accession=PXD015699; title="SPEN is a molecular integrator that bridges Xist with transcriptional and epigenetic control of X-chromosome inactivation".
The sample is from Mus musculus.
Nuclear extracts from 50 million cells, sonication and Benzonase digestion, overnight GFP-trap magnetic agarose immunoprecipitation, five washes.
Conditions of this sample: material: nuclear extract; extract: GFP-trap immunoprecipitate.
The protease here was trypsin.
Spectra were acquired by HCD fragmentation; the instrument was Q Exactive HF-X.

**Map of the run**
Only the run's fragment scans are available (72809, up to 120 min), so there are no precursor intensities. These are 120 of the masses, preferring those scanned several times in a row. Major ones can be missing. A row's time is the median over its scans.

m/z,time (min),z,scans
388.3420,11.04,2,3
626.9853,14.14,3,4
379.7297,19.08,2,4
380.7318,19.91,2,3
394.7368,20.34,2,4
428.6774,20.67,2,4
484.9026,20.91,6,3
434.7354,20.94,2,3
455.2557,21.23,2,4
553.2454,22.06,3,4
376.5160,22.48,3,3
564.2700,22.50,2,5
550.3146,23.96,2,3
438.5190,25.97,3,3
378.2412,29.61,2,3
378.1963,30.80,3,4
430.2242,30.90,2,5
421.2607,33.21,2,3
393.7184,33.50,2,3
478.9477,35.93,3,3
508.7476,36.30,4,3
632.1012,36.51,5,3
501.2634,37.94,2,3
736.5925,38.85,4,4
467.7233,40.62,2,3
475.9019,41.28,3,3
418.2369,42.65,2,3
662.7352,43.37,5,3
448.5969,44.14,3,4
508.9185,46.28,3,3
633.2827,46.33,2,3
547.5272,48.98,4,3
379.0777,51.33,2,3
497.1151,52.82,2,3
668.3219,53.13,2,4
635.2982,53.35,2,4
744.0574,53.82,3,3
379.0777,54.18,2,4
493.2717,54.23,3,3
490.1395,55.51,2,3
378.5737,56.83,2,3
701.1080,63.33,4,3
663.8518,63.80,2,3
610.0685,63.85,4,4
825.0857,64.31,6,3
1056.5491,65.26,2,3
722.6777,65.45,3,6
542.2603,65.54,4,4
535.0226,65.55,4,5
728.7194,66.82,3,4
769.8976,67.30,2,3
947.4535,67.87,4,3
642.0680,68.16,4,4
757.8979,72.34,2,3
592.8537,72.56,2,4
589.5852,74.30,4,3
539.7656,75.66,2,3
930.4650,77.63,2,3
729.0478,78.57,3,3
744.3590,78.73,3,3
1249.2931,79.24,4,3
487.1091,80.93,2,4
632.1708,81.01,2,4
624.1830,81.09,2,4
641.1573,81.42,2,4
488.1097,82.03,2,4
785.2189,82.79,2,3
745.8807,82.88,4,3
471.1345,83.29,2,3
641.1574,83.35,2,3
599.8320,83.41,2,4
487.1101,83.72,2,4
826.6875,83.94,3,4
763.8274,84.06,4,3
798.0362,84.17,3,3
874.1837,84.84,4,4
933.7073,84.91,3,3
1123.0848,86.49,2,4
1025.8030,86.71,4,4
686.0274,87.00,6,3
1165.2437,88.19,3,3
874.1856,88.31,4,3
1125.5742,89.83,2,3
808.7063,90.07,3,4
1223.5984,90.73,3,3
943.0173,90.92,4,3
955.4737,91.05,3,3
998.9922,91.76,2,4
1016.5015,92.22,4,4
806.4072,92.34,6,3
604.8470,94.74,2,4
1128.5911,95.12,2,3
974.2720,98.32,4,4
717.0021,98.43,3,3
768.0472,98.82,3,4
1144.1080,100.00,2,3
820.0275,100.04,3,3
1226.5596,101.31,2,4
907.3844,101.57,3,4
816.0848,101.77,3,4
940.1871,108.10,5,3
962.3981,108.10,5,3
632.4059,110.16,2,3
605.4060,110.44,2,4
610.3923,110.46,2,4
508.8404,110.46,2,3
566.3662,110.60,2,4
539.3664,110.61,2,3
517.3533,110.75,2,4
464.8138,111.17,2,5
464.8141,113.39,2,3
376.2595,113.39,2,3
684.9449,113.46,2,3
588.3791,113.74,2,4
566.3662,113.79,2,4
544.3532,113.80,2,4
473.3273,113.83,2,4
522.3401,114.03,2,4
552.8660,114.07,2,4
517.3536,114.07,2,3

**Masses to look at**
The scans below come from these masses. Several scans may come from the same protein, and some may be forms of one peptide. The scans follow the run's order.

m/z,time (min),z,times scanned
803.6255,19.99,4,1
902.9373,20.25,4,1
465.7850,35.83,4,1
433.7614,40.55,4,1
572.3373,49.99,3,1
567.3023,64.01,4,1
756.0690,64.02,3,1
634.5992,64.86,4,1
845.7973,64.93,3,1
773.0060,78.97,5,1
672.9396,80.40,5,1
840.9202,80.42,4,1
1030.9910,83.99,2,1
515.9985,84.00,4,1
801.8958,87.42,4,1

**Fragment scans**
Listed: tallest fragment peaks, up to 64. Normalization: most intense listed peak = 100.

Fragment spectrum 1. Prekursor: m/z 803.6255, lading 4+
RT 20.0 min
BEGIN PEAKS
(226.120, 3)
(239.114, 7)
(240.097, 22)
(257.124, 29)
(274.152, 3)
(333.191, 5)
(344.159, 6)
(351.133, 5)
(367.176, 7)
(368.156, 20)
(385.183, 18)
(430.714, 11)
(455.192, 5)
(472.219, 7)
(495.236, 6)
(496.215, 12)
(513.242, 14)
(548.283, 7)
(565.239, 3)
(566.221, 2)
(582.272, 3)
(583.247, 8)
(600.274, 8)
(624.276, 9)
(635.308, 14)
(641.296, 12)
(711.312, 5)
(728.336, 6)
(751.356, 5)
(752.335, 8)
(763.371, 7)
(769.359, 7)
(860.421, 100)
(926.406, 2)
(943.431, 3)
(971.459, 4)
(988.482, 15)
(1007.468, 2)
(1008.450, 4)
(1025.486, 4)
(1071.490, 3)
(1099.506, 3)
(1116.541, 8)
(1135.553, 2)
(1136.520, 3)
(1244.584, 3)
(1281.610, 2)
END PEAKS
Assignments: {"226.120": "int(QP)", "239.114": "b2-H2O", "240.097": "b2-NH3", "257.124": "b2", "333.191": "y3", "344.159": "int(QQS)", "367.176": "b3-H2O", "368.156": "b3-NH3", "385.183": "b3", "430.714": "y8²⁺", "472.219": "int(QQQS)", "495.236": "b4-H2O", "496.215": "b4-NH3", "513.242": "b4", "548.283": "y5", "624.276": "b5-NH3", "635.308": "y6", "641.296": "b5", "751.356": "b6-H2O", "752.335": "b6-NH3", "763.371": "y7", "769.359": "b6", "860.421": "y8", "971.459": "y9-NH3", "988.482": "y9", "1007.468": "b8-H2O", "1008.450": "b8-NH3", "1025.486": "b8", "1099.506": "y10-NH3", "1116.541": "y10", "1136.520": "b9-NH3", "1244.584": "y11", "1281.610": "b10"}
Hits:
#1 QQQQQQQQQQSQQQSQQQQPQSSQGTR [very strong]
Protein: Zinc finger, MYND-type containing 8 (Zmynd8, A2A482)

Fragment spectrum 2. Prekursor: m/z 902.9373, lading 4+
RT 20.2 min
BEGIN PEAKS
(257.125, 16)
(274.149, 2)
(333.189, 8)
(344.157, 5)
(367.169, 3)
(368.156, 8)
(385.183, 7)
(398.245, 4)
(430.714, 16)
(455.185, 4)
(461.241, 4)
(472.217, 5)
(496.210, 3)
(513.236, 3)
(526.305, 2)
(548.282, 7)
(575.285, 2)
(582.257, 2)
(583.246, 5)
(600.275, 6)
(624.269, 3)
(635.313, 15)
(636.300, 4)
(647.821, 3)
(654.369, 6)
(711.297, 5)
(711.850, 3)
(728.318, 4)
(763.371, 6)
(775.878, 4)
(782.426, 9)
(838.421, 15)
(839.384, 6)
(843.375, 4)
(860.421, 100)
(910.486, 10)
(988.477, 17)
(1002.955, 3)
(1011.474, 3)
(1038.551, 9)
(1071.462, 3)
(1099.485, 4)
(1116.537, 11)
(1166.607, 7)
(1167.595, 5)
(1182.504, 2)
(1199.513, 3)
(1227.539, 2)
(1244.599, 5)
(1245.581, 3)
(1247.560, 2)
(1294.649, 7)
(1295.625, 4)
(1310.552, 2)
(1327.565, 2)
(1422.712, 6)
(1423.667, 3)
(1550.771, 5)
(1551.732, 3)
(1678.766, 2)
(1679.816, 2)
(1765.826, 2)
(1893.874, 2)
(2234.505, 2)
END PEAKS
Relative to scan 1, the neutral mass is about 397.25 Da heavier. Shared peaks include scan 1's y5, y6, y7, y8, y8²⁺, y9, y10 and y11. Shifted by that mass: that scan's b2 to 654.369 (b5 here), b3 to 782.426 (b6 here), b4 to 910.486 (b7 here), b5 to 1038.551 (b8 here), b6 to 1166.607 (b9 here).
Assignments: {"257.125": "int(QQ)", "333.189": "y3", "344.157": "int(QQS)", "385.183": "int(QQQ)", "398.245": "b3", "430.714": "y8²⁺", "461.241": "y4", "472.217": "int(QQQS)", "526.305": "b4", "548.282": "y5", "575.285": "b9-NH3²⁺", "635.313": "y6", "647.821": "b10²⁺", "654.369": "b5", "711.850": "b11²⁺", "763.371": "y7", "775.878": "b12²⁺", "782.426": "b6", "860.421": "y8", "910.486": "b7", "988.477": "y9", "1038.551": "b8", "1116.537": "y10", "1166.607": "b9", "1244.599": "y11", "1294.649": "b10", "1422.712": "b11", "1423.667": "b23²⁺", "1550.771": "b12"}
Hits:
#1 IQRQQQQQQQQQQSQQQSQQQQPQSSQGTR [very strong]
Protein: Zinc finger, MYND-type containing 8 (Zmynd8, A2A482)

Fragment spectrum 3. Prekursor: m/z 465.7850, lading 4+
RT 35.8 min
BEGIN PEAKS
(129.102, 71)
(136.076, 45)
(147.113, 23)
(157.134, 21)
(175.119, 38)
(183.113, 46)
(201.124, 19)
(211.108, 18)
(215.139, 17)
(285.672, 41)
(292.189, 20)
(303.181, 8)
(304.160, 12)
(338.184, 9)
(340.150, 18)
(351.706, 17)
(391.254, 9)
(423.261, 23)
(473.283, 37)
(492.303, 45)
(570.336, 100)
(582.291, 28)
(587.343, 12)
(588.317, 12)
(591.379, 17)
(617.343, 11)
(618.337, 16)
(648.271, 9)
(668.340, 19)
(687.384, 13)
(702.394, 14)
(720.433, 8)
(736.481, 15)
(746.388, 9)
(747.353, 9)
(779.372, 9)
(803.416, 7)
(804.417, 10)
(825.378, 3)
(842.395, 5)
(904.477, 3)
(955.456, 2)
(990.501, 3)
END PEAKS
Assignments: {"175.119": "y1", "285.672": "y5²⁺", "303.181": "y2", "473.283": "y4", "492.303": "b4-H2O", "570.336": "y5", "736.481": "b6"}
Hits:
#1 KQRPLLPKETVPAVQR [strong]
Protein: Zinc finger, MYND-type containing 8 (Zmynd8, A2A482)

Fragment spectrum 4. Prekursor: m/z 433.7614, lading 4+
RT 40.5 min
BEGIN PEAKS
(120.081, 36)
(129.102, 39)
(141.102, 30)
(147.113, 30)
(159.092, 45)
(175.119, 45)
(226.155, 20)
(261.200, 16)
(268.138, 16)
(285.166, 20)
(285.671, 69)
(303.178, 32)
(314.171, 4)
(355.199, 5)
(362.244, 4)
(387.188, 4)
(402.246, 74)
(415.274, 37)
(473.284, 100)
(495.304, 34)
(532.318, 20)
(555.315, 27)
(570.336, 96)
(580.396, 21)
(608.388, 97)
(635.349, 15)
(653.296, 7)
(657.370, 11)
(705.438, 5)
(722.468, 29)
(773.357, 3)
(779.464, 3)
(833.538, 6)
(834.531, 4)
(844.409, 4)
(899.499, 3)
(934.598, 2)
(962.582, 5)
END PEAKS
Relative to scan 3, this peptide measures about 128.09 Da lighter. Shared peaks include scan 3's y1, y2, y4, y5 and y5²⁺. Shifted by that mass: that scan's b6 to 608.388 (b5 here).
Assignments: {"175.119": "y1", "226.155": "int(PK)", "268.138": "b2-NH3", "285.166": "b2", "285.671": "y5²⁺", "303.178": "y2", "355.199": "int(PKE)", "402.246": "y3", "473.284": "y4", "495.304": "b4", "532.318": "b9²⁺", "555.315": "int(PKETV)", "570.336": "y5", "580.396": "a5", "608.388": "b5", "705.438": "b6", "779.464": "b14²⁺", "833.538": "b7", "899.499": "y8", "962.582": "b8"}
Hits:
#1 QRPLLPKETVPAVQR [very strong]
Protein: Zinc finger, MYND-type containing 8 (Zmynd8, A2A482)

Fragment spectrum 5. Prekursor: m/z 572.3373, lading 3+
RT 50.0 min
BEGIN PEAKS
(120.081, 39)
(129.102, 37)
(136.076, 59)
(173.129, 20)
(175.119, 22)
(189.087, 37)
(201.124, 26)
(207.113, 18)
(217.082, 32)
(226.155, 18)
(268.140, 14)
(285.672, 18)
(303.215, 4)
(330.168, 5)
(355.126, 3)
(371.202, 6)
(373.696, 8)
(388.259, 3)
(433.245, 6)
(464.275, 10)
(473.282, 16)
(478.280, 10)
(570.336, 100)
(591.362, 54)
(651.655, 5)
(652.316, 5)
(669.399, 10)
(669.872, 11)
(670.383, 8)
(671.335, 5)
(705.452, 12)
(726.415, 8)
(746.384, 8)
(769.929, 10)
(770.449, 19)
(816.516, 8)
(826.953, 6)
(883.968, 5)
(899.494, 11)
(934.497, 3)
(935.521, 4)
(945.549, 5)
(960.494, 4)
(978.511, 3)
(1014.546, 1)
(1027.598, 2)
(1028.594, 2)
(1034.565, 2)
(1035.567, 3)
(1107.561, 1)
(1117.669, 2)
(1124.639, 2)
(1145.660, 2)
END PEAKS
Compared with scan 4, this peptide measures about 17.03 Da lighter. The peaks in common include that scan's y1, y4, y5, y5²⁺ and y8. Shifted by that mass: scan 4's b2 to 268.140, b4 to 478.280, b5 to 591.362, b7 to 816.516, b8 to 945.549.
Assignments: {"173.129": "int(TV-CO)", "175.119": "y1", "201.124": "int(TV)", "226.155": "int(PK)", "268.140": "b2", "285.672": "y5²⁺", "330.168": "int(ETV)", "464.275": "b8-H2O²⁺", "473.282": "y4", "478.280": "b4", "570.336": "y5", "591.362": "b5", "669.399": "y6", "770.449": "y7", "816.516": "b7", "899.494": "y8", "945.549": "b8", "1027.598": "y9", "1028.594": "b9-H2O", "1117.669": "a10", "1124.639": "y10", "1145.660": "b10"}
Hits:
#1 [Gln->pyro-Glu]-QRPLLPKETVPAVQR [very strong]
Protein: Zinc finger, MYND-type containing 8 (Zmynd8, A2A482)

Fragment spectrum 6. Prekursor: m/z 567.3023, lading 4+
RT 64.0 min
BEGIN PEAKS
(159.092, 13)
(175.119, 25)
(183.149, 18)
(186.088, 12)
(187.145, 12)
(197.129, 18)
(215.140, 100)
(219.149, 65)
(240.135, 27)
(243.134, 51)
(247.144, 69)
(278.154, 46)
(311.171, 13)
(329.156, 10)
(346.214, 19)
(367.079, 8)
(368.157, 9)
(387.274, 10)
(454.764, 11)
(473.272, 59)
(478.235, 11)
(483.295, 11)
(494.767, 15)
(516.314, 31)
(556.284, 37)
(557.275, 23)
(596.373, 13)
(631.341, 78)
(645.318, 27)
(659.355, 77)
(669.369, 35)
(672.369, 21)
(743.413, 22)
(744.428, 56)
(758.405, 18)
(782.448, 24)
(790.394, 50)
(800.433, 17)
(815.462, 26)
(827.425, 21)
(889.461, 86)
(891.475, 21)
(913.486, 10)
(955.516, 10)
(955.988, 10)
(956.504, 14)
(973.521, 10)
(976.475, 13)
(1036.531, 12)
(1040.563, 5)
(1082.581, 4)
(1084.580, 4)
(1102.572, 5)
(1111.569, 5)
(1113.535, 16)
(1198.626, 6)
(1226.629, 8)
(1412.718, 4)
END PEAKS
Assignments: {"159.092": "imm. W", "215.140": "a2", "243.134": "b2", "278.154": "y2", "478.235": "y4", "557.275": "y9²⁺", "827.425": "y13²⁺", "891.475": "y14²⁺", "955.988": "y15²⁺", "976.475": "y8", "1040.563": "b8", "1113.535": "y9", "1226.629": "y10", "1412.718": "y11"}
Hits:
#1 IEIEKLQWLHQQELAEMK [very strong]
Protein: Zinc finger, MYND-type containing 8 (Zmynd8, A2A482)

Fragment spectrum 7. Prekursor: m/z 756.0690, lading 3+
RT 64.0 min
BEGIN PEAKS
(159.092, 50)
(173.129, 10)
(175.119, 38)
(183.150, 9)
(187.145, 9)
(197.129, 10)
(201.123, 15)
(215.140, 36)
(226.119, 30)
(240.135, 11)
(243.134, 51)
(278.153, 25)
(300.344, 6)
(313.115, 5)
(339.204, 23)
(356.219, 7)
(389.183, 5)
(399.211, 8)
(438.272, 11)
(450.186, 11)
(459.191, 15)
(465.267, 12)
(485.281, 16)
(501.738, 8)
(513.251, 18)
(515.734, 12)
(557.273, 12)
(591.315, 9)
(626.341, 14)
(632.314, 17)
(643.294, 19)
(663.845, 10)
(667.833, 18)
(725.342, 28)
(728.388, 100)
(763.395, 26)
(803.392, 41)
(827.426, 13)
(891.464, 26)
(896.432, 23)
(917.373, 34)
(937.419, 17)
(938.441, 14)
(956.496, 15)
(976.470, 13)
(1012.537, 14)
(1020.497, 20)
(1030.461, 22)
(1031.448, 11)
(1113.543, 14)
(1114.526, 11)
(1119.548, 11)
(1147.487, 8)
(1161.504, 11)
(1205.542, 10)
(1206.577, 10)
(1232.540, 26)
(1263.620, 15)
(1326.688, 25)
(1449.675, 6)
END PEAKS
The same neutral mass as scan 6, in a different charge state and at about the same time. Recurring here: scan 6's b2, y2, y8, y9, y9²⁺, y13²⁺ and y14²⁺.
Assignments: {"159.092": "imm. W", "215.140": "a2", "243.134": "b2", "278.153": "y2", "356.219": "b3", "389.183": "y3-H2O", "557.273": "y9²⁺", "591.315": "y5", "827.426": "y13²⁺", "891.464": "y14²⁺", "976.470": "y8", "1012.537": "y16²⁺", "1113.543": "y9"}
Hits:
#1 IEIEKLQWLHQQELAEMK [strong]
Protein: Zinc finger, MYND-type containing 8 (Zmynd8, A2A482)
Probable second peptide in the scan: QQREEMDLMAWGVDAGSVEQHINSHR (4+), giving y1 175.119, y3 399.211, y4 513.251, y5 626.341, y6 763.395, b7 917.373, y8 1020.497, b8 1030.461, b9 1161.504, b10 1232.540, y11 1263.620, y13 1449.675

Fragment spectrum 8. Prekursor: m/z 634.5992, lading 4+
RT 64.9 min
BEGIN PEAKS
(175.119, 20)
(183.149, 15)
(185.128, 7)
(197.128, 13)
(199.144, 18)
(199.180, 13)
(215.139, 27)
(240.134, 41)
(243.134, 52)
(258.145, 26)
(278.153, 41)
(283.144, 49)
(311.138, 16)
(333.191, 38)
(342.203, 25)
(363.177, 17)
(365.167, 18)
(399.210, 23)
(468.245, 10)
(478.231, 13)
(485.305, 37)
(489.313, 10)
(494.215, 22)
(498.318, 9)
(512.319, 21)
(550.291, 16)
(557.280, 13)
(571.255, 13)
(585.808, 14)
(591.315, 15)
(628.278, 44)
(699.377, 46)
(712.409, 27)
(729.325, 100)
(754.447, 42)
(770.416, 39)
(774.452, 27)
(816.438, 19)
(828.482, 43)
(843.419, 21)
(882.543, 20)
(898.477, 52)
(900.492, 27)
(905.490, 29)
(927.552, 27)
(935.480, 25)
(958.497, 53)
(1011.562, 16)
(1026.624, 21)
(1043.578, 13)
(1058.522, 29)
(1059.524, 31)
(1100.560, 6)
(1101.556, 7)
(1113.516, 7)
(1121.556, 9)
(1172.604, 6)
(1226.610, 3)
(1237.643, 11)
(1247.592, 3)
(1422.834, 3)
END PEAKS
Relative to scan 7, this peptide measures about 269.18 Da heavier. Recurring here: scan 7's y2, y5 and y9²⁺. Shifted by that mass: scan 7's b2 to 512.319 (b4 here).
Assignments: {"278.153": "y2", "478.231": "y4", "489.313": "b8-H2O²⁺", "498.318": "b8²⁺", "512.319": "b4", "557.280": "y9²⁺", "591.315": "y5", "754.447": "b6", "882.543": "b7", "1113.516": "y9", "1226.610": "y10", "1422.834": "b11"}
Hits:
#1 LRIEIEKLQWLHQQELAEMK [strong]
Protein: Zinc finger, MYND-type containing 8 (Zmynd8, A2A482)
Probable second peptide in the scan: KMVDDLLDQITGGDHSR (3+), giving y1 175.119, y3 399.210, y5 571.255, y6 628.278, y7 729.325, b9 1058.522

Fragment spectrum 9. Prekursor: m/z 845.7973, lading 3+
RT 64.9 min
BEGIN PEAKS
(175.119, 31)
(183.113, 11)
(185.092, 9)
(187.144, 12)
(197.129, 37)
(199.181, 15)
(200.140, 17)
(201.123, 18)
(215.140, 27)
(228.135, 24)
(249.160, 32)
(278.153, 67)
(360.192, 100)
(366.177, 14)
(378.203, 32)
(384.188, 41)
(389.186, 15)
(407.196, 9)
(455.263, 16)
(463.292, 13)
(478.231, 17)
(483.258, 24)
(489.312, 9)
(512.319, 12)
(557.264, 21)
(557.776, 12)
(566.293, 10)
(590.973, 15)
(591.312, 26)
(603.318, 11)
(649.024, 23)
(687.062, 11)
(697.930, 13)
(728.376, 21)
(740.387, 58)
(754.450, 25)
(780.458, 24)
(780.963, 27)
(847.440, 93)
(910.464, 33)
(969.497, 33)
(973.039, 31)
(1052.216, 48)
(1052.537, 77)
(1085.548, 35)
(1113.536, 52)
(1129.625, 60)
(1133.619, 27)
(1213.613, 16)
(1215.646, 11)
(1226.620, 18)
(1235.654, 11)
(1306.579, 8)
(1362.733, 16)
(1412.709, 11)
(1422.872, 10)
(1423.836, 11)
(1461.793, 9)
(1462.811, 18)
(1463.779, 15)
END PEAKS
The same neutral mass as scan 8, in a different charge state and at about the same time. Recurring here: scan 8's b4, b6, y2, y4, y5, y9 and y10.
Assignments: {"278.153": "y2", "389.186": "y3-H2O", "407.196": "y3", "478.231": "y4", "489.312": "b8-H2O²⁺", "512.319": "b4", "557.264": "y9²⁺", "591.312": "y5", "754.450": "b6", "780.458": "b12²⁺", "780.963": "b12²⁺ isotope", "973.039": "b15²⁺", "1113.536": "y9", "1129.625": "b18²⁺", "1133.619": "y18²⁺", "1226.620": "y10", "1412.709": "y11", "1422.872": "b11"}
Hits:
#1 LRIEIEKLQWLHQQELAEMK [very strong]
Protein: Zinc finger, MYND-type containing 8 (Zmynd8, A2A482)

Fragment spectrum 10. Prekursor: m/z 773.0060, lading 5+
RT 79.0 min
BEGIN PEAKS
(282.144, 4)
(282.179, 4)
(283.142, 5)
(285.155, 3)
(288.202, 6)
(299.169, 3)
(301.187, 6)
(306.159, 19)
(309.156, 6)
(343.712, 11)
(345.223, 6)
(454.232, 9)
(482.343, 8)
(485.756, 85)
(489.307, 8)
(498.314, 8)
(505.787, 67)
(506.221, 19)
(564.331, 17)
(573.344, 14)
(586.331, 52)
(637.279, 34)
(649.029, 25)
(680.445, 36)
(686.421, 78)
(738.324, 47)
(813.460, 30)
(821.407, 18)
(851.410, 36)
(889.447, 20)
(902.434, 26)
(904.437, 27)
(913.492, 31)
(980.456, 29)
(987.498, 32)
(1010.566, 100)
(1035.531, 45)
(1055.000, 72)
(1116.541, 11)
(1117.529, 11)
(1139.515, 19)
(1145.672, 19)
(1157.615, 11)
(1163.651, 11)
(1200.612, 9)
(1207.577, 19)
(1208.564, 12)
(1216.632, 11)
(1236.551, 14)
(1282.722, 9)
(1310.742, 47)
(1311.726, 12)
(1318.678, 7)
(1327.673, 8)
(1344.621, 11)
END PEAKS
Assignments: {"306.159": "y2", "489.307": "b8-H2O²⁺", "498.314": "b8²⁺", "637.279": "y5", "649.029": "b15³⁺", "738.324": "y6", "851.410": "y7", "902.434": "y15²⁺", "980.456": "y8", "1207.577": "y10", "1344.621": "y11"}
Hits:
#1 LRIEIEKLQWLHQQELAEMKHNLELTMAEMR [strong]
Protein: Zinc finger, MYND-type containing 8 (Zmynd8, A2A482)

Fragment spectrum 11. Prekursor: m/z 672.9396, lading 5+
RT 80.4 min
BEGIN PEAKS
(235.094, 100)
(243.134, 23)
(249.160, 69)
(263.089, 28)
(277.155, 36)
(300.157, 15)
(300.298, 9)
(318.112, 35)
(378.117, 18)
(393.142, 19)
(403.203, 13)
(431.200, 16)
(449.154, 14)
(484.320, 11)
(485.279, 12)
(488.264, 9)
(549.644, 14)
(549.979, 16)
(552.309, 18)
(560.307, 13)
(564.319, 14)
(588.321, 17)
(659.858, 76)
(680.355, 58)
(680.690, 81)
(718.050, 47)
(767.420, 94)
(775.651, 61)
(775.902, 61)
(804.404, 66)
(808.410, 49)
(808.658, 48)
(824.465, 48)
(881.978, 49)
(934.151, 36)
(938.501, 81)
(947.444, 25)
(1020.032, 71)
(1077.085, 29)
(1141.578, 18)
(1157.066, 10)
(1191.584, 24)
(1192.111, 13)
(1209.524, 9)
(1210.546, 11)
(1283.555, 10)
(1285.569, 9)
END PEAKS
Assignments: {"235.094": "a2", "263.089": "b2", "300.157": "int(DAI)", "318.112": "int(MDA)", "378.117": "b3", "393.142": "int(YND)", "431.200": "int(MDAI)", "449.154": "b4", "549.644": "y15³⁺", "549.979": "y15³⁺ isotope", "552.309": "y10²⁺", "659.858": "y12²⁺", "680.355": "y18³⁺", "680.690": "y18³⁺ isotope", "718.050": "y19³⁺", "767.420": "y14²⁺", "938.501": "y17²⁺", "1020.032": "y18²⁺", "1209.524": "b11"}
Hits:
#1 MMDAIKGTMTEIYNDLSKNTTGSTIAEIRR [strong]
Protein: Zinc finger, MYND-type containing 8 (Zmynd8, A2A482)

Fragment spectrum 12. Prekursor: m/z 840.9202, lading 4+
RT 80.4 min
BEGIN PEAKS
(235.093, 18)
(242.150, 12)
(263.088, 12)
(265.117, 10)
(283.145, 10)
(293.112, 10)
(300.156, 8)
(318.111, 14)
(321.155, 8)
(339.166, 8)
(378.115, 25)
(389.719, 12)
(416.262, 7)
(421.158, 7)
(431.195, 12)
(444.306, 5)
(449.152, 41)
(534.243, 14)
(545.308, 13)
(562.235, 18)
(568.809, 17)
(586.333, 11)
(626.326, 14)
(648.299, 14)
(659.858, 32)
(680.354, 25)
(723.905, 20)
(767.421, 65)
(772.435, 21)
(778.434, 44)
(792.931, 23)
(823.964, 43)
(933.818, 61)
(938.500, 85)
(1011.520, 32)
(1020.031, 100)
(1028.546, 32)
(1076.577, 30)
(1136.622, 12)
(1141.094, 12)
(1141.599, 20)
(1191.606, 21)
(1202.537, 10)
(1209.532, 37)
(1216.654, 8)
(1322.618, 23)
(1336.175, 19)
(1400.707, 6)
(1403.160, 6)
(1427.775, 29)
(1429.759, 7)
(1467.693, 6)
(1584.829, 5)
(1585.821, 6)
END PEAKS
The same neutral mass as scan 11, in a different charge state and at about the same time. Recurring here: that scan's b3, b4, b11, y12²⁺, y14²⁺, y17²⁺, y18²⁺ and y18³⁺.
Assignments: {"235.093": "a2", "263.088": "b2", "300.156": "int(DAI)", "318.111": "int(MDA)", "378.115": "b3", "421.158": "a4", "431.195": "int(MDAI)", "444.306": "y3", "449.152": "b4", "534.243": "a5", "562.235": "b5", "659.858": "y12²⁺", "680.354": "y18³⁺", "723.905": "y13²⁺", "767.421": "y14²⁺", "823.964": "y15²⁺", "933.818": "y25³⁺", "938.500": "y17²⁺", "1011.520": "y18-NH3²⁺", "1020.031": "y18²⁺", "1076.577": "y19²⁺", "1141.094": "y20²⁺", "1141.599": "y20²⁺ isotope", "1209.532": "b11", "1322.618": "b12", "1336.175": "y24²⁺"}
Hits:
#1 MMDAIKGTMTEIYNDLSKNTTGSTIAEIRR [very strong]
Protein: Zinc finger, MYND-type containing 8 (Zmynd8, A2A482)

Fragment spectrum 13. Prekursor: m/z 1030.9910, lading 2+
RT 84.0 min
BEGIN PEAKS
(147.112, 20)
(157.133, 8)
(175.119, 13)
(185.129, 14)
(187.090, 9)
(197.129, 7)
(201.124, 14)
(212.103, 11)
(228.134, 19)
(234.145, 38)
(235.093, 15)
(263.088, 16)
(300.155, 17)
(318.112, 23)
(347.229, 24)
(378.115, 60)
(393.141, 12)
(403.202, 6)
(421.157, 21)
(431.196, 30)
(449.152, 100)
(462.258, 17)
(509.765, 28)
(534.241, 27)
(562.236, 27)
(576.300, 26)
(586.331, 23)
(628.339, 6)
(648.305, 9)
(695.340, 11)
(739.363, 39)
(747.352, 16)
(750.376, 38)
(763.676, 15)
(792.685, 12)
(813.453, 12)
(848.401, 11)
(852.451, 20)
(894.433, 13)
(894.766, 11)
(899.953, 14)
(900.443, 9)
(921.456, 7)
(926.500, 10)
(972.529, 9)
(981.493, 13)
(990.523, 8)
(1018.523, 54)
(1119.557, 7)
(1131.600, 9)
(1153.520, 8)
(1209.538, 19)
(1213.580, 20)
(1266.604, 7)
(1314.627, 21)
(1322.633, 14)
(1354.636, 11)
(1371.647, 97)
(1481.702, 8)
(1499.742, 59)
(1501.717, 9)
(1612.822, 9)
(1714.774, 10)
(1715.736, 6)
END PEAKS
Relative to scan 12, the neutral mass is about 1299.68 Da lighter. The peaks in common include scan 12's b2, b3, b4, b5, b11 and b12.
Assignments: {"147.112": "y1", "157.133": "int(AI-CO)", "185.129": "int(AI)", "201.124": "int(LS)", "234.145": "y2", "235.093": "a2", "263.088": "b2", "300.155": "int(DAI)", "318.112": "int(MDA)", "347.229": "y3", "378.115": "b3", "393.141": "int(YND)", "421.157": "a4", "431.196": "int(MDAI)", "449.152": "b4", "462.258": "y4", "534.241": "a5", "562.236": "b5", "576.300": "y5", "739.363": "y6", "747.352": "b7", "750.376": "y13²⁺", "848.401": "b8", "852.451": "y7", "899.953": "y16²⁺", "981.493": "y8", "1209.538": "b11", "1213.580": "y10", "1314.627": "y11", "1322.633": "b12", "1354.636": "y12-NH3", "1371.647": "y12", "1499.742": "y13", "1612.822": "y14"}
Hits:
#1 MMDAIKGTMTEIYNDLSK [very strong]
Protein: Zinc finger, MYND-type containing 8 (Zmynd8, A2A482)

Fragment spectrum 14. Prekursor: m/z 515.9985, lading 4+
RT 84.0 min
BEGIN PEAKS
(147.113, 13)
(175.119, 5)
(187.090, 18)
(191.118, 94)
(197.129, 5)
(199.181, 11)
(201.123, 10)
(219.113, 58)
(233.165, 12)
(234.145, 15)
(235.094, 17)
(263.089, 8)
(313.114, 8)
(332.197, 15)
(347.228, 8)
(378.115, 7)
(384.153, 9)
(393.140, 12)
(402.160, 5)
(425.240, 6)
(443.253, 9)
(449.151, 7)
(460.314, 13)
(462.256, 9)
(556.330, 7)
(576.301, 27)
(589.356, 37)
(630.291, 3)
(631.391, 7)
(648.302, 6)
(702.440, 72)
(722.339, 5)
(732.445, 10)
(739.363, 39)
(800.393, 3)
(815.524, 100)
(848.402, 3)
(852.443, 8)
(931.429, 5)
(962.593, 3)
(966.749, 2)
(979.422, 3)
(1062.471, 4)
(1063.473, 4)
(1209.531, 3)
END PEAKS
Same neutral mass as scan 13, at another charge and at about the same time. Shared peaks include scan 13's b11, y1, y2, y3, y4, y5, y6 and y7.
Assignments: {"147.113": "y1", "234.145": "y2", "235.094": "a2", "263.089": "b2", "347.228": "y3", "378.115": "b3", "393.140": "int(YND)", "449.151": "b4", "462.256": "y4", "576.301": "y5", "722.339": "y6-NH3", "739.363": "y6", "848.402": "b8", "852.443": "y7", "1062.471": "b10-H2O", "1063.473": "b10-H2O isotope", "1209.531": "b11"}
Hits:
#1 MMDAIKGTMTEIYNDLSK [very strong]
Protein: Zinc finger, MYND-type containing 8 (Zmynd8, A2A482)

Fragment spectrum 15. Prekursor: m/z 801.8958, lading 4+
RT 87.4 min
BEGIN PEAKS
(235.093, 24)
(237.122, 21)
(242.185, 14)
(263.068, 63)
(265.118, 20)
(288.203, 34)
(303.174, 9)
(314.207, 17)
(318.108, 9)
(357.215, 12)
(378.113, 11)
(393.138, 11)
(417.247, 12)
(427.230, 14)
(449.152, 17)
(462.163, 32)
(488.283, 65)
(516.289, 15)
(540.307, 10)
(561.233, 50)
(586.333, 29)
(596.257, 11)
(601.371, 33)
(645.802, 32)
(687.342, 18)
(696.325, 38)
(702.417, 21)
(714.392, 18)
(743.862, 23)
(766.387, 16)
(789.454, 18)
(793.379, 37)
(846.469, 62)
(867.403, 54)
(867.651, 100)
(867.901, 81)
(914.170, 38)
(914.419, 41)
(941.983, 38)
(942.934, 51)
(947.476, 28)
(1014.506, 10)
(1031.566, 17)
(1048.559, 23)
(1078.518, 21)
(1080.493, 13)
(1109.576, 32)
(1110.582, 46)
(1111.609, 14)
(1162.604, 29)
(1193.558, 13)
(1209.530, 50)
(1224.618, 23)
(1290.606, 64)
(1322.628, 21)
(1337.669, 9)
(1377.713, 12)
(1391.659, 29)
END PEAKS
Against scan 12, the neutral mass is about 156.10 Da lighter. Recurring here: scan 12's b3, b4, b11 and b12. Shifted by that mass, divided by the ion's charge: that scan's y3 to 288.203 (y2 here), y18²⁺ to 941.983 (y17²⁺ here).
Assignments: {"235.093": "a2", "288.203": "y2", "378.113": "b3", "393.138": "int(YND)", "417.247": "y3", "449.152": "b4", "488.283": "y4", "596.257": "b11-H2O²⁺", "601.371": "y5", "702.417": "y6", "789.454": "y7", "846.469": "y8", "914.419": "b16²⁺", "941.983": "y17²⁺", "1048.559": "y10", "1080.493": "b10", "1162.604": "y11", "1209.530": "b11", "1322.628": "b12", "1377.713": "y13"}
Hits:
#1 MMDAIKGTMTEIYNDLSKNTTGSTIAEIR [very strong]
Protein: Zinc finger, MYND-type containing 8 (Zmynd8, A2A482)

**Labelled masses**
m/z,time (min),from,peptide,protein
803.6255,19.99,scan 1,QQQQQQQQQQSQQQSQQQQPQSSQGTR,Zmynd8
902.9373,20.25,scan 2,IQRQQQQQQQQQQSQQQSQQQQPQSSQGTR,Zmynd8
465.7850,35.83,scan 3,KQRPLLPKETVPAVQR,Zmynd8
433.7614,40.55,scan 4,QRPLLPKETVPAVQR,Zmynd8
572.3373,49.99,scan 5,[Gln->pyro-Glu]-QRPLLPKETVPAVQR,Zmynd8
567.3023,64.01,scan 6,IEIEKLQWLHQQELAEMK,Zmynd8
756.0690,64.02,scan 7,IEIEKLQWLHQQELAEMK,Zmynd8
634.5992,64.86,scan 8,LRIEIEKLQWLHQQELAEMK,Zmynd8
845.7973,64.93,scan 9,LRIEIEKLQWLHQQELAEMK,Zmynd8
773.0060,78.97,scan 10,LRIEIEKLQWLHQQELAEMKHNLELTMAEMR,Zmynd8
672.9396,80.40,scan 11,MMDAIKGTMTEIYNDLSKNTTGSTIAEIRR,Zmynd8
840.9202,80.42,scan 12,MMDAIKGTMTEIYNDLSKNTTGSTIAEIRR,Zmynd8
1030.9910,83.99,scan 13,MMDAIKGTMTEIYNDLSK,Zmynd8
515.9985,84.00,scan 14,MMDAIKGTMTEIYNDLSK,Zmynd8
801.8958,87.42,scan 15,MMDAIKGTMTEIYNDLSKNTTGSTIAEIR,Zmynd8

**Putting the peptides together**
- Scans 1, 2, 3, 4, 5, 6, 7, 8, 9, 10, 11, 12, 13, 14 and 15: 10 peptides of Zinc finger, MYND-type containing 8 (Zmynd8, A2A482). These scans cover residues 782-797, 818-847 and 920-980 of its 1206 residues.